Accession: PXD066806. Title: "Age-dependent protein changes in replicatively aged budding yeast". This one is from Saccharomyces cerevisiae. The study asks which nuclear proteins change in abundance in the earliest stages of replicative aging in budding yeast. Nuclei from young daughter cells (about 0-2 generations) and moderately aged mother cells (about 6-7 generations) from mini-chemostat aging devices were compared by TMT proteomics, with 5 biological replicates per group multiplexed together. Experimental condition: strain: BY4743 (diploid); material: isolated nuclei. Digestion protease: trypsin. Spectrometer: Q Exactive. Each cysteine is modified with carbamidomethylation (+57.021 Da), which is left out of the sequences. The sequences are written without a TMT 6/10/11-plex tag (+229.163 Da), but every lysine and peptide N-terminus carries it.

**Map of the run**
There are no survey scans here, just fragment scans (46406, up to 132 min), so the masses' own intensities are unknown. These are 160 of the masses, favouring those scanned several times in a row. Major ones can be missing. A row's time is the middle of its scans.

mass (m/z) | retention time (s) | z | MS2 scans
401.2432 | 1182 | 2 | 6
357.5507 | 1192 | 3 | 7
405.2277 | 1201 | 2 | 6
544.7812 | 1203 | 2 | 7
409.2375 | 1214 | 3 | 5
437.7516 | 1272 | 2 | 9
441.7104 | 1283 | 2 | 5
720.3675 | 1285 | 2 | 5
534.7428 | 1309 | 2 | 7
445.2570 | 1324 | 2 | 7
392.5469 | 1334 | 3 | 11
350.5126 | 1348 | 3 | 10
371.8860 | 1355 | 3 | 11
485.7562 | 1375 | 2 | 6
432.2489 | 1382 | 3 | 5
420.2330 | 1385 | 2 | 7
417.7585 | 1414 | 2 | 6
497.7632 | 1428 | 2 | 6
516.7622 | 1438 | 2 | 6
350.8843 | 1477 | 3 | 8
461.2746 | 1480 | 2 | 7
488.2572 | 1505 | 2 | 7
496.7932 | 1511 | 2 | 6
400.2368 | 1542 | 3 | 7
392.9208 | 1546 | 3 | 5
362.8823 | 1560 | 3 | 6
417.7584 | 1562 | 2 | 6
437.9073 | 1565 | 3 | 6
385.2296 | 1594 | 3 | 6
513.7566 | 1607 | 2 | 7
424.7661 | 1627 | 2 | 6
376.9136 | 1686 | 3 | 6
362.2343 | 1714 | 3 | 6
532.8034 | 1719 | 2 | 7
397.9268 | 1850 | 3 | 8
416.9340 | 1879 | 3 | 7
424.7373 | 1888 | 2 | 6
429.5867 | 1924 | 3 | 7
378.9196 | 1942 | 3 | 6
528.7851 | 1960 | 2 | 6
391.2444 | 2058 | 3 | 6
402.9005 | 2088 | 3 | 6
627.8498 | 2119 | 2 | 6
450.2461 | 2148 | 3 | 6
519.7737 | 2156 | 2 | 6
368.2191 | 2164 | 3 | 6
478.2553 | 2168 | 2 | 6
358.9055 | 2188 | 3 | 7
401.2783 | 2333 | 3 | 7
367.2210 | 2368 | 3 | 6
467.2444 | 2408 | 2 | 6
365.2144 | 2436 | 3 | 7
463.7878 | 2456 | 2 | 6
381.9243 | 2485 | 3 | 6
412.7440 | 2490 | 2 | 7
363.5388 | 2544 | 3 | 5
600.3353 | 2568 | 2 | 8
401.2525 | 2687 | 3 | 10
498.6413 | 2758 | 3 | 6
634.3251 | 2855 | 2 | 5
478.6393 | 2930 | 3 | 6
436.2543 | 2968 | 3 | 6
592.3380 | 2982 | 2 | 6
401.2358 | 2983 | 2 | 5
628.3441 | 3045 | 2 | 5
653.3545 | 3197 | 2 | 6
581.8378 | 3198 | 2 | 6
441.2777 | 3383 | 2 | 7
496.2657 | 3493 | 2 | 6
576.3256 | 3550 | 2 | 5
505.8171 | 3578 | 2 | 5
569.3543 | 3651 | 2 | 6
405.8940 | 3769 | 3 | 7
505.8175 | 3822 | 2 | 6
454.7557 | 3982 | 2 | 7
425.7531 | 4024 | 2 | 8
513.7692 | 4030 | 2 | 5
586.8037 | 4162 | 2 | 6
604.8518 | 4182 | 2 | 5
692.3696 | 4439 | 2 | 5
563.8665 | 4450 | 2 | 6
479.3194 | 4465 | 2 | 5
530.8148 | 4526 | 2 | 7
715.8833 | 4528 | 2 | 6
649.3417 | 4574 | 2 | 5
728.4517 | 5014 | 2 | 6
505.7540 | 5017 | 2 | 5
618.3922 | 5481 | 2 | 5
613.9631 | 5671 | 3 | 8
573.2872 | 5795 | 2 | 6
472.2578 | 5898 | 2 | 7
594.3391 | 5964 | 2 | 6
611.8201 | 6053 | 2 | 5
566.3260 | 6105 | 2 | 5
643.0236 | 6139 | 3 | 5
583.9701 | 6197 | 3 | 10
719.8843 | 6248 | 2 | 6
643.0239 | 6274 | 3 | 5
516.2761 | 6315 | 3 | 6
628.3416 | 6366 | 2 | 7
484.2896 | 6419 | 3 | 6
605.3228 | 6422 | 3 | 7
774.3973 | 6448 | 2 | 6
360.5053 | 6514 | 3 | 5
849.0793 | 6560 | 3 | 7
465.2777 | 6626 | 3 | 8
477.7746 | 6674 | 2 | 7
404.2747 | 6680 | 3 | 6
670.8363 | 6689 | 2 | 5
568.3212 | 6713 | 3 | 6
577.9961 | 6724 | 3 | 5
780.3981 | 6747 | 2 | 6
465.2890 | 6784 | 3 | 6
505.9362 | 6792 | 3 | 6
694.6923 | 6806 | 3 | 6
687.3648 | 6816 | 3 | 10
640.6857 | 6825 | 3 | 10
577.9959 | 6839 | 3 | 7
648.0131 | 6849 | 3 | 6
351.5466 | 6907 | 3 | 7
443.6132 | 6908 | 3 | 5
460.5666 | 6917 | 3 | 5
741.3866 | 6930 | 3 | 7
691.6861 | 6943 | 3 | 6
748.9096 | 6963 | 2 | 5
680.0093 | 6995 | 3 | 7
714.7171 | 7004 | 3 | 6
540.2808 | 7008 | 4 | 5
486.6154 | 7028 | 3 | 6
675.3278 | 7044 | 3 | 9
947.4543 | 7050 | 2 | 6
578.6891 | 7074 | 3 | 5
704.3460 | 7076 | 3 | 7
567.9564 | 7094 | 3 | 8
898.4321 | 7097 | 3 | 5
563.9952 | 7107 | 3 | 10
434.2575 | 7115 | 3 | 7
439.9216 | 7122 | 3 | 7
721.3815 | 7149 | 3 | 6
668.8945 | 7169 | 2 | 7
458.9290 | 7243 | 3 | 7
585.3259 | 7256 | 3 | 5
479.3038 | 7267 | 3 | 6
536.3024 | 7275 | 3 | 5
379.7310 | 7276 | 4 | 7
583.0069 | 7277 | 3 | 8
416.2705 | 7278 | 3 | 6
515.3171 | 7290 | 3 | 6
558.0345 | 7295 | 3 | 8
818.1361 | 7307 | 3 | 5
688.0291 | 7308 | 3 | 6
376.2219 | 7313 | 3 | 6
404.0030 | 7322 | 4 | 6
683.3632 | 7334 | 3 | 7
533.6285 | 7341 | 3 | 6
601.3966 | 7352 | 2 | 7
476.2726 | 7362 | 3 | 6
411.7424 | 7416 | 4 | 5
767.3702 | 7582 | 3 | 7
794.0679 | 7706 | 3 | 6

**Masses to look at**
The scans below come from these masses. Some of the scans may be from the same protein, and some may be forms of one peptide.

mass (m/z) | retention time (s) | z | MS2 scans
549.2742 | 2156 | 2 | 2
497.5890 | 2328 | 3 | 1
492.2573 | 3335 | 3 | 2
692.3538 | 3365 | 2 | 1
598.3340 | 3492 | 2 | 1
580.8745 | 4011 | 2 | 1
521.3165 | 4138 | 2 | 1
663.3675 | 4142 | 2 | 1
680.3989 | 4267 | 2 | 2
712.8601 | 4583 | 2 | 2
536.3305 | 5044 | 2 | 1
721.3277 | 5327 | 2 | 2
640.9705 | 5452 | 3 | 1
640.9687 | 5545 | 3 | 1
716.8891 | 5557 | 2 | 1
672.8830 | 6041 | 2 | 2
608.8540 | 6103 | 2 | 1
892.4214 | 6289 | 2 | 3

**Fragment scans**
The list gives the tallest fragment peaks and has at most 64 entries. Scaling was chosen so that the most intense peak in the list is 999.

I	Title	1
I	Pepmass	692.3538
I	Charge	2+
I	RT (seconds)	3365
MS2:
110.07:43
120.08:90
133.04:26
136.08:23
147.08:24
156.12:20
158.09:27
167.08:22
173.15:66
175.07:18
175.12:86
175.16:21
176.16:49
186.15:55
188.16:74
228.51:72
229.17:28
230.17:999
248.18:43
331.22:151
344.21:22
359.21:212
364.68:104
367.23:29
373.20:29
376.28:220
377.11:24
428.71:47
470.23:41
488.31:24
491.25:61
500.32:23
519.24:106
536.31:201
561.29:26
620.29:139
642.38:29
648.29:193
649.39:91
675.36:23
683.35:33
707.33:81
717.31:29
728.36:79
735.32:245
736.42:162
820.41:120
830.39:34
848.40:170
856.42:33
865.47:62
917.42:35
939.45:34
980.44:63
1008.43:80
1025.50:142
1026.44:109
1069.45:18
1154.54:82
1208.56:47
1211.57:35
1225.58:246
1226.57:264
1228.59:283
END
Peak assignments: y1 at 376.28, y2 at 536.31, y3 at 649.39, y4 at 736.42, y5 at 865.47, y6 at 1025.50, b1 at 359.21, b2 at 519.24, b3 at 648.29, b4 at 735.32, b5 at 848.40, b6 at 1008.43, b4-H2O at 717.31, b5-H2O at 830.39, a1 at 331.22, a2 at 491.25, a3 at 620.29, a4 at 707.33, a5 at 820.41, a6 at 980.44, precursor-H2O 2+ at 683.35, int. CES at 377.11, Imm-C(cam) at 133.04, whole tag at 230.17
Potential peptides:
1) ECESLCK (confidence 0.99)
From: Transmembrane 9 superfamily member 1 (EMP70, P32802)

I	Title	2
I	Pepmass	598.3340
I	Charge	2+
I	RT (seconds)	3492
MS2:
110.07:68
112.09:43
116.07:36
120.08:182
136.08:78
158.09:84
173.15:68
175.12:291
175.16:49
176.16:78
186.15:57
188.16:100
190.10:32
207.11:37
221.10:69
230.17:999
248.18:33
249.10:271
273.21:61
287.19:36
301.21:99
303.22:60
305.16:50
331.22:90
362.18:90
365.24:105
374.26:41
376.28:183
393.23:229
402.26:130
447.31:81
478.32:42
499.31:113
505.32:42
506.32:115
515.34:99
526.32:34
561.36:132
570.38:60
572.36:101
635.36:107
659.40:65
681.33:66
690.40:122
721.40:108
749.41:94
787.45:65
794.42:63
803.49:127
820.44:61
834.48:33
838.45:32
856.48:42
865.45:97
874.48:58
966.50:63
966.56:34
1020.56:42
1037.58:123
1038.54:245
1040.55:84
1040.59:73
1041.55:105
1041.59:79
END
Peak assignments: y1 at 175.12, y6 at 681.33, y7 at 794.42, y8 at 865.45, b1 at 331.22, b2 at 402.26, b3 at 515.34, b4 at 572.36, b5 at 659.40, b6 at 787.45, b7 at 874.48, y1-NH3 at 158.09, y2-NH3 at 305.16, b7-H2O at 856.48, a1 at 303.22, a2 at 374.26, Imm-R-NH3 at 112.09, Imm-F at 120.08, whole tag at 230.17
Potential peptides:
1) TAIGSQSFR (confidence 0.99)
From: Tubulin beta chain (TUB2, P02557)

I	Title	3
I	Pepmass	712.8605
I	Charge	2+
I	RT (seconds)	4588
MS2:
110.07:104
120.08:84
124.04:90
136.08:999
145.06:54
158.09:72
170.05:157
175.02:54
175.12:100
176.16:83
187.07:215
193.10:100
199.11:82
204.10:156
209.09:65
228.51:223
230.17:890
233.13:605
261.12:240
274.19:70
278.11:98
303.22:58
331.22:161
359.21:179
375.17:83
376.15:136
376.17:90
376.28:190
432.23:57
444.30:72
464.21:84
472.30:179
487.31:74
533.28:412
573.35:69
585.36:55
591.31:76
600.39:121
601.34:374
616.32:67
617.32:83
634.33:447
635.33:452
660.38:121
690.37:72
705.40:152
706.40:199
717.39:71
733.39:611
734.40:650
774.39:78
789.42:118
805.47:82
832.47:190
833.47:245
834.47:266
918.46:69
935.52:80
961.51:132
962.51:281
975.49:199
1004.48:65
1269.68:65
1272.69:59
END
Peak assignments: y2 at 204.10, y4 at 464.21, b1 at 331.22, b3 at 533.28, b4 at 634.33, b5 at 733.39, b6 at 832.47, b7 at 961.51, y2-NH3 at 187.07, b4-H2O at 616.32, a1 at 303.22, a5 at 705.40, int. PYN at 375.17, Imm-Y at 136.08, whole tag at 230.17
Potential peptides:
1) TSDTVVEPYNA (confidence 0.99)
From: Tubulin beta chain (TUB2, P02557)

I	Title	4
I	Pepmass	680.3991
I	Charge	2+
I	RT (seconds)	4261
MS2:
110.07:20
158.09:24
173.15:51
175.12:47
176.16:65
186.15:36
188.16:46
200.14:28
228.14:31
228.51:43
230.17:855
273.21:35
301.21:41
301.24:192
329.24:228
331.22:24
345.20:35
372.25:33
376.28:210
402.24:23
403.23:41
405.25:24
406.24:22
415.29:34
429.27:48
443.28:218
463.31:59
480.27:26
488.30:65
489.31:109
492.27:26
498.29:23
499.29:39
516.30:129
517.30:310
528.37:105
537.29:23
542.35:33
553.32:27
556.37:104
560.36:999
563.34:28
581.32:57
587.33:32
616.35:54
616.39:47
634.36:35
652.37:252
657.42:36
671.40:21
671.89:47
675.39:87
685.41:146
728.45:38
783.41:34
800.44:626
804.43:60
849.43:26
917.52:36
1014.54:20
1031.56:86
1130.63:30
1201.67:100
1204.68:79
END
Peak assignments: y1 at 376.28, y2 at 463.31, y3 at 560.36, y4 at 675.39, y5 at 804.43, y6 at 917.52, y7 at 1031.56, b1 at 329.24, b2 at 443.28, b3 at 556.37, b4 at 685.41, b5 at 800.44, y3-H2O at 542.35, y7-NH3 at 1014.54, b5-NH3 at 783.41, a1 at 301.24, a2 at 415.29, a3 at 528.37, a4 at 657.42, precursor-H2O 2+ at 671.40, precursor-NH3 2+ at 671.89, int. NL-CO at 200.14, int. NL at 228.14, whole tag at 230.17
Potential peptides:
1) VNLEDPSK (confidence 0.99)
From: Dolichyl-diphosphooligosaccharide--protein glycosyltransferase subunit 3 (OST3, P48439)

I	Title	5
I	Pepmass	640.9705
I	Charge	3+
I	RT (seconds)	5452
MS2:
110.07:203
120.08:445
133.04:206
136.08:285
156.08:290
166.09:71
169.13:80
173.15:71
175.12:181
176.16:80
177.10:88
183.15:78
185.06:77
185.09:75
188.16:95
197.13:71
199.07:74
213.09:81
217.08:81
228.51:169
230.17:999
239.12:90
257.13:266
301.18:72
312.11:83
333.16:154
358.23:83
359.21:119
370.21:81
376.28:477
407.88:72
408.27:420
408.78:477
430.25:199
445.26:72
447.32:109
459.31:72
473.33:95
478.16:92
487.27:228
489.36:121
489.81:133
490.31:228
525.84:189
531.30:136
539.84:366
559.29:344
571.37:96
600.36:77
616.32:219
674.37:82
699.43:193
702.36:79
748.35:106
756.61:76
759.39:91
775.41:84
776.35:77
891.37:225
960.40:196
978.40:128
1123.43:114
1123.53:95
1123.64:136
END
Peak assignments: y1 at 156.08, y2 at 257.13, y3 at 370.21, y6 at 702.36, b1 at 359.21, b2 at 430.25, b3 at 559.29, b4 at 616.32, b5 at 776.35, b6 at 891.37, b7 at 978.40, y2-H2O at 239.12, b7-H2O at 960.40, a3 at 531.30, a5 at 748.35, int. QGF at 333.16, Imm-H at 110.07, Imm-F at 120.08, Imm-C(cam) at 133.04, whole tag at 230.17
Potential peptides:
1) EAEGCDSLQGFQITH (confidence 0.99)
From: Tubulin beta chain (TUB2, P02557)

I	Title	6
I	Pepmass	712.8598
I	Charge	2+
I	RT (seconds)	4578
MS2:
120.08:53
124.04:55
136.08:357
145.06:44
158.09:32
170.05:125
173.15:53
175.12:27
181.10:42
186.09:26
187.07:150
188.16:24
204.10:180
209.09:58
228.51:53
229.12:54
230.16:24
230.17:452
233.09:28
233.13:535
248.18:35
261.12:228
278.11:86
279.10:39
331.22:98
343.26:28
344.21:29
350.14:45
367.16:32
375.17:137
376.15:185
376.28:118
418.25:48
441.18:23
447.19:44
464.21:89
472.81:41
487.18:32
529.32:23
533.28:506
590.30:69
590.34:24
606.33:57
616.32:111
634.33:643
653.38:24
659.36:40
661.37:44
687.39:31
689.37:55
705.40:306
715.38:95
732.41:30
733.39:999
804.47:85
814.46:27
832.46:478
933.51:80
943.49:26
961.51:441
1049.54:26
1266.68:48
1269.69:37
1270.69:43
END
The same precursor as scan 3 and at about the same time. Recurring here: that scan's b1, b3, b4, b5, b6, b7, y2 and y4.
Peak assignments: y2 at 204.10, y3 at 367.16, y4 at 464.21, b1 at 331.22, b2 at 418.25, b3 at 533.28, b4 at 634.33, b5 at 733.39, b6 at 832.46, b7 at 961.51, y2-H2O at 186.09, y2-NH3 at 187.07, y3-NH3 at 350.14, y4-NH3 at 447.19, b4-H2O at 616.32, b5-H2O at 715.38, b6-H2O at 814.46, b7-H2O at 943.49, a4 at 606.33, a5 at 705.40, a6 at 804.47, a7 at 933.51, int. VE at 229.12, int. PY-CO at 233.13, int. PY at 261.12, int. YN at 278.11, int. PYN at 375.17, Imm-Y at 136.08, whole tag at 230.17
Potential peptides:
1) TSDTVVEPYNA (confidence 0.99)
From: Tubulin beta chain (TUB2, P02557)

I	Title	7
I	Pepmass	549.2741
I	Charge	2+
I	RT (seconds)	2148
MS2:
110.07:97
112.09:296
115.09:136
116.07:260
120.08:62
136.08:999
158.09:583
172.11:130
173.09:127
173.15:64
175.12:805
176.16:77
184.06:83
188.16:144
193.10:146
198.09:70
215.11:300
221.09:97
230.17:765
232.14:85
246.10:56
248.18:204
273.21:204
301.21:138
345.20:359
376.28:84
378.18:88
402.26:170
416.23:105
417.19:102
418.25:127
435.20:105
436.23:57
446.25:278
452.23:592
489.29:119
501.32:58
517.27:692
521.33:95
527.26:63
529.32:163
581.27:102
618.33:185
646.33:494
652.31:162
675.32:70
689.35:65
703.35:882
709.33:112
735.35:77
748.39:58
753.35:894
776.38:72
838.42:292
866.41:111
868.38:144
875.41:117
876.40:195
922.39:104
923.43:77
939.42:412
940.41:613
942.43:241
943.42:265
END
Peak assignments: y1 at 175.12, y2 at 232.14, y4 at 452.23, y5 at 581.27, y6 at 652.31, y7 at 753.35, b1 at 345.20, b2 at 446.25, b4 at 646.33, b5 at 703.35, b6 at 866.41, b7 at 923.43, y1-NH3 at 158.09, y2-NH3 at 215.11, y3-NH3 at 378.18, y4-NH3 at 435.20, y7-H2O at 735.35, a2 at 418.25, a3 at 489.29, a4 at 618.33, a6 at 838.42, int. TA at 173.09, int. GY-CO at 193.10, int. GY at 221.09, Imm-R-NH3 at 112.09, Imm-Y at 136.08, whole tag at 230.17
Potential peptides:
1) DTAEGYGR (confidence 0.99)
From: Vacuolar aminopeptidase 1 (APE1, P14904)

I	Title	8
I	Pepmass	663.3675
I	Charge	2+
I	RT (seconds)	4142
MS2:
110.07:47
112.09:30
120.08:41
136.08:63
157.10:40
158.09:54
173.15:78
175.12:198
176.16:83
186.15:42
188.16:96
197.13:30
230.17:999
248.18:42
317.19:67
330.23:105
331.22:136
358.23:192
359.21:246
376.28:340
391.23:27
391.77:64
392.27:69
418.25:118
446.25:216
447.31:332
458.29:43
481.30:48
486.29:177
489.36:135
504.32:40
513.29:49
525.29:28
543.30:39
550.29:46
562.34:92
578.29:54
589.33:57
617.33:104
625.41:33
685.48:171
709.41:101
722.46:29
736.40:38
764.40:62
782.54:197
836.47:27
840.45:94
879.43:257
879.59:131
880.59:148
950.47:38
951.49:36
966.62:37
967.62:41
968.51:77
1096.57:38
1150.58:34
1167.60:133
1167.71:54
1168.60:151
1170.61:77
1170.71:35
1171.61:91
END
Peak assignments: y1 at 376.28, y2 at 447.31, y3 at 562.34, y4 at 709.41, y5 at 840.45, y6 at 968.51, b1 at 358.23, b2 at 486.29, b3 at 617.33, b4 at 764.40, b5 at 879.43, b6 at 950.47, y6-NH3 at 951.49, a1 at 330.23, a2 at 458.29, a3 at 589.33, a4 at 736.40, Imm-F at 120.08, whole tag at 230.17
Potential peptides:
1) QQMFDAK (confidence 0.99)
From: Tubulin beta chain (TUB2, P02557)

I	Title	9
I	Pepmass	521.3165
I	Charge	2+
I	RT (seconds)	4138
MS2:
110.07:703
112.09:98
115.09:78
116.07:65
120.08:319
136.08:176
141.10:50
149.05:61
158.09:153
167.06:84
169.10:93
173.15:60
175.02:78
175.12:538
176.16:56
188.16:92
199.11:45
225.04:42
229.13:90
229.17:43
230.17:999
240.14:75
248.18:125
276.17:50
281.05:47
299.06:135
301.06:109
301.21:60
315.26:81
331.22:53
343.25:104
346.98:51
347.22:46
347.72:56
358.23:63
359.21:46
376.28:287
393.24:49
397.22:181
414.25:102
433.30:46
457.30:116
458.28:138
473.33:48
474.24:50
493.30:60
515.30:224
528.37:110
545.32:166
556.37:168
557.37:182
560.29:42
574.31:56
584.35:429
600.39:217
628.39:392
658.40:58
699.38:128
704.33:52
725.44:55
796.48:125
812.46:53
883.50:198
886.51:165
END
Peak assignments: y1 at 175.12, y4 at 414.25, y6 at 584.35, y7 at 699.38, b1 at 343.25, b2 at 458.28, b3 at 515.30, b4 at 628.39, b5 at 725.44, b6 at 796.48, y1-NH3 at 158.09, y2-NH3 at 229.13, y4-NH3 at 397.22, a1 at 315.26, a4 at 600.39, int. PAA at 240.14, Imm-R-NH3 at 112.09, whole tag at 230.17
Potential peptides:
1) IDGLPAAR (confidence 0.99)
From: Transmembrane 9 superfamily member 1 (EMP70, P32802)

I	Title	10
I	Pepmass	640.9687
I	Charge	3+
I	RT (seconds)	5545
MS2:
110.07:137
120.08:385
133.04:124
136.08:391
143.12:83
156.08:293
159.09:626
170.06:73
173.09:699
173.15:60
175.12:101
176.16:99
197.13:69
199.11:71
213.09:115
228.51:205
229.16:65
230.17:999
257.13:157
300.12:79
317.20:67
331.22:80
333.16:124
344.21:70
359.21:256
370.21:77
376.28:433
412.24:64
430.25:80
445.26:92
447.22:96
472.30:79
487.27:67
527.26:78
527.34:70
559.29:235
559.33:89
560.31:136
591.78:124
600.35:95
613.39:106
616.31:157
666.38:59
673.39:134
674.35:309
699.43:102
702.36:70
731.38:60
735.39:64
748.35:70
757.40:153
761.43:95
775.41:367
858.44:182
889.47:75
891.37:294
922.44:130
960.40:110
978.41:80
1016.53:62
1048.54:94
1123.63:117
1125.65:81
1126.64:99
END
Same precursor as scan 5, but 2 min later. Recurring here: that scan's b3, b4, b6, b7, y1, y2, y3 and y6.
Peak assignments: y1 at 156.08, y2 at 257.13, y3 at 370.21, y6 at 702.36, b1 at 359.21, b2 at 430.25, b3 at 559.29, b4 at 616.31, b6 at 891.37, b7 at 978.41, b2-H2O at 412.24, b7-H2O at 960.40, a1 at 331.22, int. QGF at 333.16, Imm-H at 110.07, Imm-F at 120.08, Imm-C(cam) at 133.04, whole tag at 230.17
Potential peptides:
1) EAEGCDSLQGFQITH (confidence 0.99)
From: Tubulin beta chain (TUB2, P02557)

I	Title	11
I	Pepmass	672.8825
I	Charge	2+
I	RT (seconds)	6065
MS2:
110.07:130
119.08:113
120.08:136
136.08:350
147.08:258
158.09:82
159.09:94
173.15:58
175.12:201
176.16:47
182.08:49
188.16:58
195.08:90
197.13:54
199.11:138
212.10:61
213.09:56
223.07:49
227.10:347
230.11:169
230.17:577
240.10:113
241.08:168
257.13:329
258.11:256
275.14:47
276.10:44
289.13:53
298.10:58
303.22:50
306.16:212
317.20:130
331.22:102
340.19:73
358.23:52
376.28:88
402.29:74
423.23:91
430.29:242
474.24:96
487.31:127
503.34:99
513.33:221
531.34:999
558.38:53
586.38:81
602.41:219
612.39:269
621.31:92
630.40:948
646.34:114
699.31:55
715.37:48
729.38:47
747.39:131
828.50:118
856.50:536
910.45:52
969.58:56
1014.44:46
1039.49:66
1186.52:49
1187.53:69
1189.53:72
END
Peak assignments: y1 at 147.08, y2 at 275.14, y6 at 715.37, b1 at 317.20, b2 at 430.29, b3 at 531.34, b4 at 630.40, b6 at 856.50, b7 at 969.58, y2-H2O at 257.13, y2-NH3 at 258.11, b3-H2O at 513.33, b4-H2O at 612.39, a2 at 402.29, a3 at 503.34, a4 at 602.41, a6 at 828.50, int. VP at 197.13, int. PE-CO at 199.11, int. TQ-H2O at 212.10, int. PE at 227.10, int. TQ at 230.11, int. PEL at 340.19, whole tag at 230.17
Potential peptides:
1) SLTVPELTQQ (confidence 0.99)
From: Tubulin beta chain (TUB2, P02557)

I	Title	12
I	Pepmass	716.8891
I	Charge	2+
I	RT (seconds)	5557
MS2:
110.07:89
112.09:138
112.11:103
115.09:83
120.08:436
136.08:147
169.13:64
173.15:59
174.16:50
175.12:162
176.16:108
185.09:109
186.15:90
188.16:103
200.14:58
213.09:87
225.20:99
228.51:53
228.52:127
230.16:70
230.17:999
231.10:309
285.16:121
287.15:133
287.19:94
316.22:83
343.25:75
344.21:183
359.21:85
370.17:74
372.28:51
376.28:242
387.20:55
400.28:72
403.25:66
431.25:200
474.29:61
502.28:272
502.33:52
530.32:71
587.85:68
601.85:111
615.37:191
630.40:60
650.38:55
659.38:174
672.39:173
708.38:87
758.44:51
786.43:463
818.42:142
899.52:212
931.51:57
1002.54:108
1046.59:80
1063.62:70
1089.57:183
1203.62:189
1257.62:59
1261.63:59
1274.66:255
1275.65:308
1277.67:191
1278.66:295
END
Peak assignments: y2 at 231.10, y3 at 387.20, y7 at 818.42, y8 at 931.51, y9 at 1002.54, y10 at 1089.57, b1 at 344.21, b2 at 431.25, b3 at 502.28, b4 at 615.37, b5 at 672.39, b6 at 786.43, b7 at 899.52, b8 at 1046.59, b9 2+ at 601.85, b10 2+ at 650.38, y2-H2O at 213.09, y3-NH3 at 370.17, a1 at 316.22, a2 at 403.25, a3 at 474.29, a6 at 758.44, precursor-NH3 2+ at 708.38, int. IGN at 285.16, Imm-R-NH3 at 112.09, Imm-F at 120.08, whole tag at 230.17
Potential peptides:
1) NSAIGNLFRPD (confidence 0.99)
From: Tubulin beta chain (TUB2, P02557)

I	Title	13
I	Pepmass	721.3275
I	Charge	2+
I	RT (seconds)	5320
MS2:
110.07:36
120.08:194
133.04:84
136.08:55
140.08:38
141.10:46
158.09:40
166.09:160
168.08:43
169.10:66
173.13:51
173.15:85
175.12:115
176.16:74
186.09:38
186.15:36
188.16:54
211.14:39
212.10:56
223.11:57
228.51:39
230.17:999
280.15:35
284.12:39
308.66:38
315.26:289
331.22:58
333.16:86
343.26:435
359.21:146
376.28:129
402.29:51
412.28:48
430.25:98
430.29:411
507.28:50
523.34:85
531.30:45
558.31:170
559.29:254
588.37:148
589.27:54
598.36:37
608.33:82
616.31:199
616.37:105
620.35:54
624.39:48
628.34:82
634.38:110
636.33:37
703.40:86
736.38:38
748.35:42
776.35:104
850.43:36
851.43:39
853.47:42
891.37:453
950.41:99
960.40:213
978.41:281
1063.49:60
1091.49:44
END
Relative to scan 10, the neutral mass is about 479.24 Da lighter. Recurring here: that scan's b1, b2, b3, b4, b6 and b7. Shifted by that mass: scan 10's y6 to 223.11 (y2 here).
Peak assignments: y1 at 166.09, y2 at 223.11, b1 at 359.21, b2 at 430.25, b3 at 559.29, b4 at 616.31, b5 at 776.35, b6 at 891.37, b7 at 978.41, b8 at 1091.49, y3-H2O at 333.16, b7-H2O at 960.40, a1 at 331.22, a3 at 531.30, a5 at 748.35, a7 at 950.41, a8 at 1063.49, Imm-F at 120.08, Imm-C(cam) at 133.04, whole tag at 230.17
Potential peptides:
1) EAEGCDSLQGF (confidence 0.99)
From: Tubulin beta chain (TUB2, P02557)

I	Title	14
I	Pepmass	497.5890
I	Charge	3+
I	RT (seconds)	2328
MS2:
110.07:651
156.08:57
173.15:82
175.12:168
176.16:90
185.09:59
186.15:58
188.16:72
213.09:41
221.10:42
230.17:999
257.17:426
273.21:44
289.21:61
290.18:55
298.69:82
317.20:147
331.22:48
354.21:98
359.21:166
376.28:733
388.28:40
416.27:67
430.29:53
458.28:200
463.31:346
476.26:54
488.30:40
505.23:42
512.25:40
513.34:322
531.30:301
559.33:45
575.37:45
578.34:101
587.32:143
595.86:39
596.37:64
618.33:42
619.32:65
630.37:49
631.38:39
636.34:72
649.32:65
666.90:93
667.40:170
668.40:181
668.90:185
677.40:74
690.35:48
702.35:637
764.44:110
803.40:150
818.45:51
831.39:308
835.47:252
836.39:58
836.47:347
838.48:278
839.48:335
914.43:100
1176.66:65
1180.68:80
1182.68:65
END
Peak assignments: y1 at 376.28, y2 at 513.34, y2 2+ at 257.17, b1 at 359.21, b2 at 458.28, b3 at 587.32, b4 at 702.35, b5 at 831.39, y3-CH4SO at 596.37, b6-CH4SO at 914.43, a1 at 331.22, a2 at 430.29, a3 at 559.33, a5 at 803.40, precursor-CH4SO 3+ at 476.26, Imm-H at 110.07, whole tag at 230.17
Potential peptides:
1) EVEDEM[Oxidation]HK (confidence 0.99)
From: Tubulin beta chain (TUB2, P02557)

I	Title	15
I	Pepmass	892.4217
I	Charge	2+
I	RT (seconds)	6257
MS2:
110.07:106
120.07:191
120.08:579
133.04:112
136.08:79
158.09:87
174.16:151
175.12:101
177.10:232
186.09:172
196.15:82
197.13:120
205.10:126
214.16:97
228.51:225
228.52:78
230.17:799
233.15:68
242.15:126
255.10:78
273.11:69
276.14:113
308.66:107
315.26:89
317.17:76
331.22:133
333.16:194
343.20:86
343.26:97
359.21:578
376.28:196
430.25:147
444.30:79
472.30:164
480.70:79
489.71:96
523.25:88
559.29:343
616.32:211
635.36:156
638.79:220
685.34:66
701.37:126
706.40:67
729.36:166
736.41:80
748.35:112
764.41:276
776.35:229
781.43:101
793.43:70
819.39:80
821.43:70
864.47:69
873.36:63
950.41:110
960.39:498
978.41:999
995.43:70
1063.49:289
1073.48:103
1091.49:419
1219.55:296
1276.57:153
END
Against scan 10, this peptide measures about 137.06 Da lighter. Shared peaks include that scan's b1, b2, b3, b4 and b7. Moved by the same mass: scan 10's y2 to 120.07 (y1 here), y3 to 233.15 (y2 here).
Peak assignments: y1 at 120.07, y2 at 233.15, b1 at 359.21, b2 at 430.25, b3 at 559.29, b4 at 616.32, b5 at 776.35, b7 at 978.41, b8 at 1091.49, b9 at 1219.55, b10 at 1276.57, y3-H2O at 343.20, b6-H2O at 873.36, b7-H2O at 960.39, b8-H2O at 1073.48, a1 at 331.22, a5 at 748.35, a7 at 950.41, a8 at 1063.49, int. QG-CO at 158.09, int. GF-CO at 177.10, int. QG at 186.09, int. GF at 205.10, int. LQ-CO at 214.16, int. LQ at 242.15, int. FQ at 276.14, int. QGF at 333.16, Imm-F at 120.08, Imm-C(cam) at 133.04, whole tag at 230.17
Potential peptides:
1) EAEGCDSLQGFQIT (confidence 0.99)
From: Tubulin beta chain (TUB2, P02557)

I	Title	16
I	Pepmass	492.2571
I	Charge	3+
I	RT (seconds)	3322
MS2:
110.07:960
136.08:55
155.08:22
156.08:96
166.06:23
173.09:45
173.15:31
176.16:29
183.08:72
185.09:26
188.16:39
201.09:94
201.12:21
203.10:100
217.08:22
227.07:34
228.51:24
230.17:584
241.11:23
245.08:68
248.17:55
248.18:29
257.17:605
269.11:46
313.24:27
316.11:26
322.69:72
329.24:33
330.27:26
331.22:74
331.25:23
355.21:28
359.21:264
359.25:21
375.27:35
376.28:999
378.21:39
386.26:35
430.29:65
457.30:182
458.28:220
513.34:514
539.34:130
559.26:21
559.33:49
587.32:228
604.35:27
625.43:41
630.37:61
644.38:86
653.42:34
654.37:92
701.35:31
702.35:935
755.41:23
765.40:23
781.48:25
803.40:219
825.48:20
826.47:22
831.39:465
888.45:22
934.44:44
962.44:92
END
Against scan 14, the neutral mass is about 16.00 Da lighter. Shared peaks include scan 14's b1, b2, b3, b4, b5, y1, y2 and y2 2+.
Peak assignments: y1 at 376.28, y2 at 513.34, y2 2+ at 257.17, y3 at 644.38, y3 2+ at 322.69, y5 at 888.45, b1 at 359.21, b2 at 458.28, b3 at 587.32, b4 at 702.35, b5 at 831.39, b6 at 962.44, y1-NH3 at 359.25, y4-H2O at 755.41, y4-H2O 2+ at 378.21, a1 at 331.22, a2 at 430.29, a3 at 559.33, a5 at 803.40, a6 at 934.44, int. ED-CO at 217.08, int. ED-H2O at 227.07, int. MH-CO at 241.11, int. ED at 245.08, int. MH at 269.11, Imm-H at 110.07, whole tag at 230.17
Potential peptides:
1) EVEDEMHK (confidence 0.99)
From: Tubulin beta chain (TUB2, P02557)

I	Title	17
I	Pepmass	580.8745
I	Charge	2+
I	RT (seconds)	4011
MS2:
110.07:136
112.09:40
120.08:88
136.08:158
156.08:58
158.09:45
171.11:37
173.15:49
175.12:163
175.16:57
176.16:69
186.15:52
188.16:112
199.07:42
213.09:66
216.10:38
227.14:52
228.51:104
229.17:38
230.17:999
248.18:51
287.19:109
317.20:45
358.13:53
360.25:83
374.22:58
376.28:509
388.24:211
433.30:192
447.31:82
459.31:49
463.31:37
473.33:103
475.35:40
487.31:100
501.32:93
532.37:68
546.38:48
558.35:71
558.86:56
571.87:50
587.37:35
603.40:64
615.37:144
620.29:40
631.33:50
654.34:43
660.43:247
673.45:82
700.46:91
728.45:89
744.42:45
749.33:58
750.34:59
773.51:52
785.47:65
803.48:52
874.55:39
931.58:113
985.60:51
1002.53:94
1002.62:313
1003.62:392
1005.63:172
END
Peak assignments: y1 at 376.28, y2 at 433.30, y3 at 546.38, y4 at 603.40, y5 at 660.43, y6 at 773.51, y7 at 874.55, b1 at 287.19, b2 at 388.24, b3 at 501.32, b4 at 558.35, b5 at 615.37, b6 at 728.45, b7 at 785.47, a2 at 360.25, a3 at 473.33, a5 at 587.37, a6 at 700.46, precursor-H2O 2+ at 571.87, whole tag at 230.17
Potential peptides:
1) GTIGGIGK (confidence 0.99)
From: Vacuolar aminopeptidase 1 (APE1, P14904)

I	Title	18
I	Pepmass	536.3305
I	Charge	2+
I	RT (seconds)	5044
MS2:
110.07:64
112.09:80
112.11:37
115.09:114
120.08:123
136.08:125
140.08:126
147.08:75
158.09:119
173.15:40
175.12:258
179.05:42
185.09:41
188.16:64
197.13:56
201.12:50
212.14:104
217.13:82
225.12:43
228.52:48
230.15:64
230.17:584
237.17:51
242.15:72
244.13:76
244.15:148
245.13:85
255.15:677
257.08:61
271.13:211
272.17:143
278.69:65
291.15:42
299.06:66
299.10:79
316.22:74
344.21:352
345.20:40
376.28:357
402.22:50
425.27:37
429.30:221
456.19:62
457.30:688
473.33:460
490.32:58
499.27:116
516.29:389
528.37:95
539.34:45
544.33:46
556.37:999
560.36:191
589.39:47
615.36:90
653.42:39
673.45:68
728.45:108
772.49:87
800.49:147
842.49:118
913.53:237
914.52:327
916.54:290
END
Peak assignments: y1 at 175.12, y2 at 272.17, y4 at 516.29, y5 at 615.36, y6 at 728.45, b1 at 344.21, b2 at 457.30, b3 at 556.37, b4 at 653.42, b5 at 800.49, y1-NH3 at 158.09, y2-NH3 at 255.15, y3-NH3 at 402.22, y4-NH3 at 499.27, b3-NH3 at 539.34, a1 at 316.22, a2 at 429.30, a3 at 528.37, a5 at 772.49, int. VP at 197.13, int. PF-CO at 217.13, int. PF at 245.13, Imm-R-NH3 at 112.09, Imm-F at 120.08, whole tag at 230.17
Potential peptides:
1) NLVPFPR (confidence 0.99)
From: Tubulin beta chain (TUB2, P02557)

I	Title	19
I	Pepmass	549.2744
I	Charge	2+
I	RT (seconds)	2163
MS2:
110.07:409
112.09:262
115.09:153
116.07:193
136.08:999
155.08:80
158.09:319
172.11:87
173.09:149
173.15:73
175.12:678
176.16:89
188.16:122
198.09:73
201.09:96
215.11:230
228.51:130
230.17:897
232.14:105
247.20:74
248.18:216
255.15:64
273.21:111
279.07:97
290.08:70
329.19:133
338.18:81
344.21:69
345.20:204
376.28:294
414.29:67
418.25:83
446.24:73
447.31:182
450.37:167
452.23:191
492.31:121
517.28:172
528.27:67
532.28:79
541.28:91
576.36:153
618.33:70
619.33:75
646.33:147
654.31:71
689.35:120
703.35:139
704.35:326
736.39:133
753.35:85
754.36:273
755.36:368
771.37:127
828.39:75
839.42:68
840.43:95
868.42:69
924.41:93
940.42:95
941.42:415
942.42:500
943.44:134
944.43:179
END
The same precursor as scan 7 and at about the same time. Shared peaks include that scan's b1, b2, b4, b5, y1, y2, y4 and y7.
Peak assignments: y1 at 175.12, y2 at 232.14, y4 at 452.23, y7 at 753.35, b1 at 345.20, b2 at 446.24, b3 at 517.28, b4 at 646.33, b5 at 703.35, y1-NH3 at 158.09, y2-NH3 at 215.11, a2 at 418.25, a4 at 618.33, Imm-R-NH3 at 112.09, Imm-Y at 136.08, whole tag at 230.17
Potential peptides:
1) DTAEGYGR (confidence 0.99)
From: Vacuolar aminopeptidase 1 (APE1, P14904)

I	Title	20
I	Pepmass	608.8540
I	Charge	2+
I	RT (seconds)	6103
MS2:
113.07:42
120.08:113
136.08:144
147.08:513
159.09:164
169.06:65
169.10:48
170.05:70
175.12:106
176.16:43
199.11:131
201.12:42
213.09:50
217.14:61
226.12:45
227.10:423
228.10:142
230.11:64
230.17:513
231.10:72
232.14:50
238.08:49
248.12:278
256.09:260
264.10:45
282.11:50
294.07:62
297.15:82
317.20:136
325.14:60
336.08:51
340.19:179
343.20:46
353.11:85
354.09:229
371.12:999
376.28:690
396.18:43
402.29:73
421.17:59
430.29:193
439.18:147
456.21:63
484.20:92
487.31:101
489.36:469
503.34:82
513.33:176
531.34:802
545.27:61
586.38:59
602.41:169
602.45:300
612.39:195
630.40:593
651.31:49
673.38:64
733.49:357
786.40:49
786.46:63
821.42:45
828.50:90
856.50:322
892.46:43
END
Against scan 11, this peptide measures about 128.06 Da lighter. Recurring here: that scan's b1, b2, b3, b4, b6 and y1.
Peak assignments: y1 at 147.08, y2 at 248.12, b1 at 317.20, b2 at 430.29, b3 at 531.34, b4 at 630.40, b6 at 856.50, y2-H2O at 230.11, y2-NH3 at 231.10, y3-H2O at 343.20, b3-H2O at 513.33, b4-H2O at 612.39, a2 at 402.29, a3 at 503.34, a4 at 602.41, a6 at 828.50, int. PEL at 340.19, whole tag at 230.17
Potential peptides:
1) SLTVPELTQ (confidence 0.99)
From: Tubulin beta chain (TUB2, P02557)

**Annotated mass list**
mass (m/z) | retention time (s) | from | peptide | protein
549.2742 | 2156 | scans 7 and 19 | DTAEGYGR | APE1
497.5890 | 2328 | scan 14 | EVEDEM[Oxidation]HK | TUB2
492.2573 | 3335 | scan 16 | EVEDEMHK | TUB2
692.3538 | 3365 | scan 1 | ECESLCK | EMP70
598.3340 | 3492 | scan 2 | TAIGSQSFR | TUB2
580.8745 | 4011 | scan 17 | GTIGGIGK | APE1
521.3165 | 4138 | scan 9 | IDGLPAAR | EMP70
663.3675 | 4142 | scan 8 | QQMFDAK | TUB2
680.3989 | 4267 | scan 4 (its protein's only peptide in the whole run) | VNLEDPSK | OST3 (rests on one peptide)
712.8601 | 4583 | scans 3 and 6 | TSDTVVEPYNA | TUB2
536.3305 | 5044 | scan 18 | NLVPFPR | TUB2
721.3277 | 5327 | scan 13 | EAEGCDSLQGF | TUB2
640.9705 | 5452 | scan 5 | EAEGCDSLQGFQITH | TUB2
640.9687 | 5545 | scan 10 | EAEGCDSLQGFQITH | TUB2
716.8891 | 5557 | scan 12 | NSAIGNLFRPD | TUB2
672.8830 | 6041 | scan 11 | SLTVPELTQQ | TUB2
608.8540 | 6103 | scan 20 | SLTVPELTQ | TUB2
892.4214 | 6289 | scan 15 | EAEGCDSLQGFQIT | TUB2

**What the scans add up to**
- Scans 1 and 9: 2 peptides of Transmembrane 9 superfamily member 1 (EMP70, P32802). These scans cover residues 118-124 and 149-156 of its 667 residues.
- Scans 2, 3, 5, 6, 8, 10, 11, 12, 13, 14, 15, 16, 18 and 20: 11 peptides of Tubulin beta chain (TUB2, P02557). These scans cover residues 78-88, 123-137, 175-185, 256-262, 274-297 and 325-332 of its 457 residues.
- Scans 7, 17 and 19: 2 peptides of Vacuolar aminopeptidase 1 (APE1, P14904). These scans cover residues 147-154 and 287-294 of its 514 residues.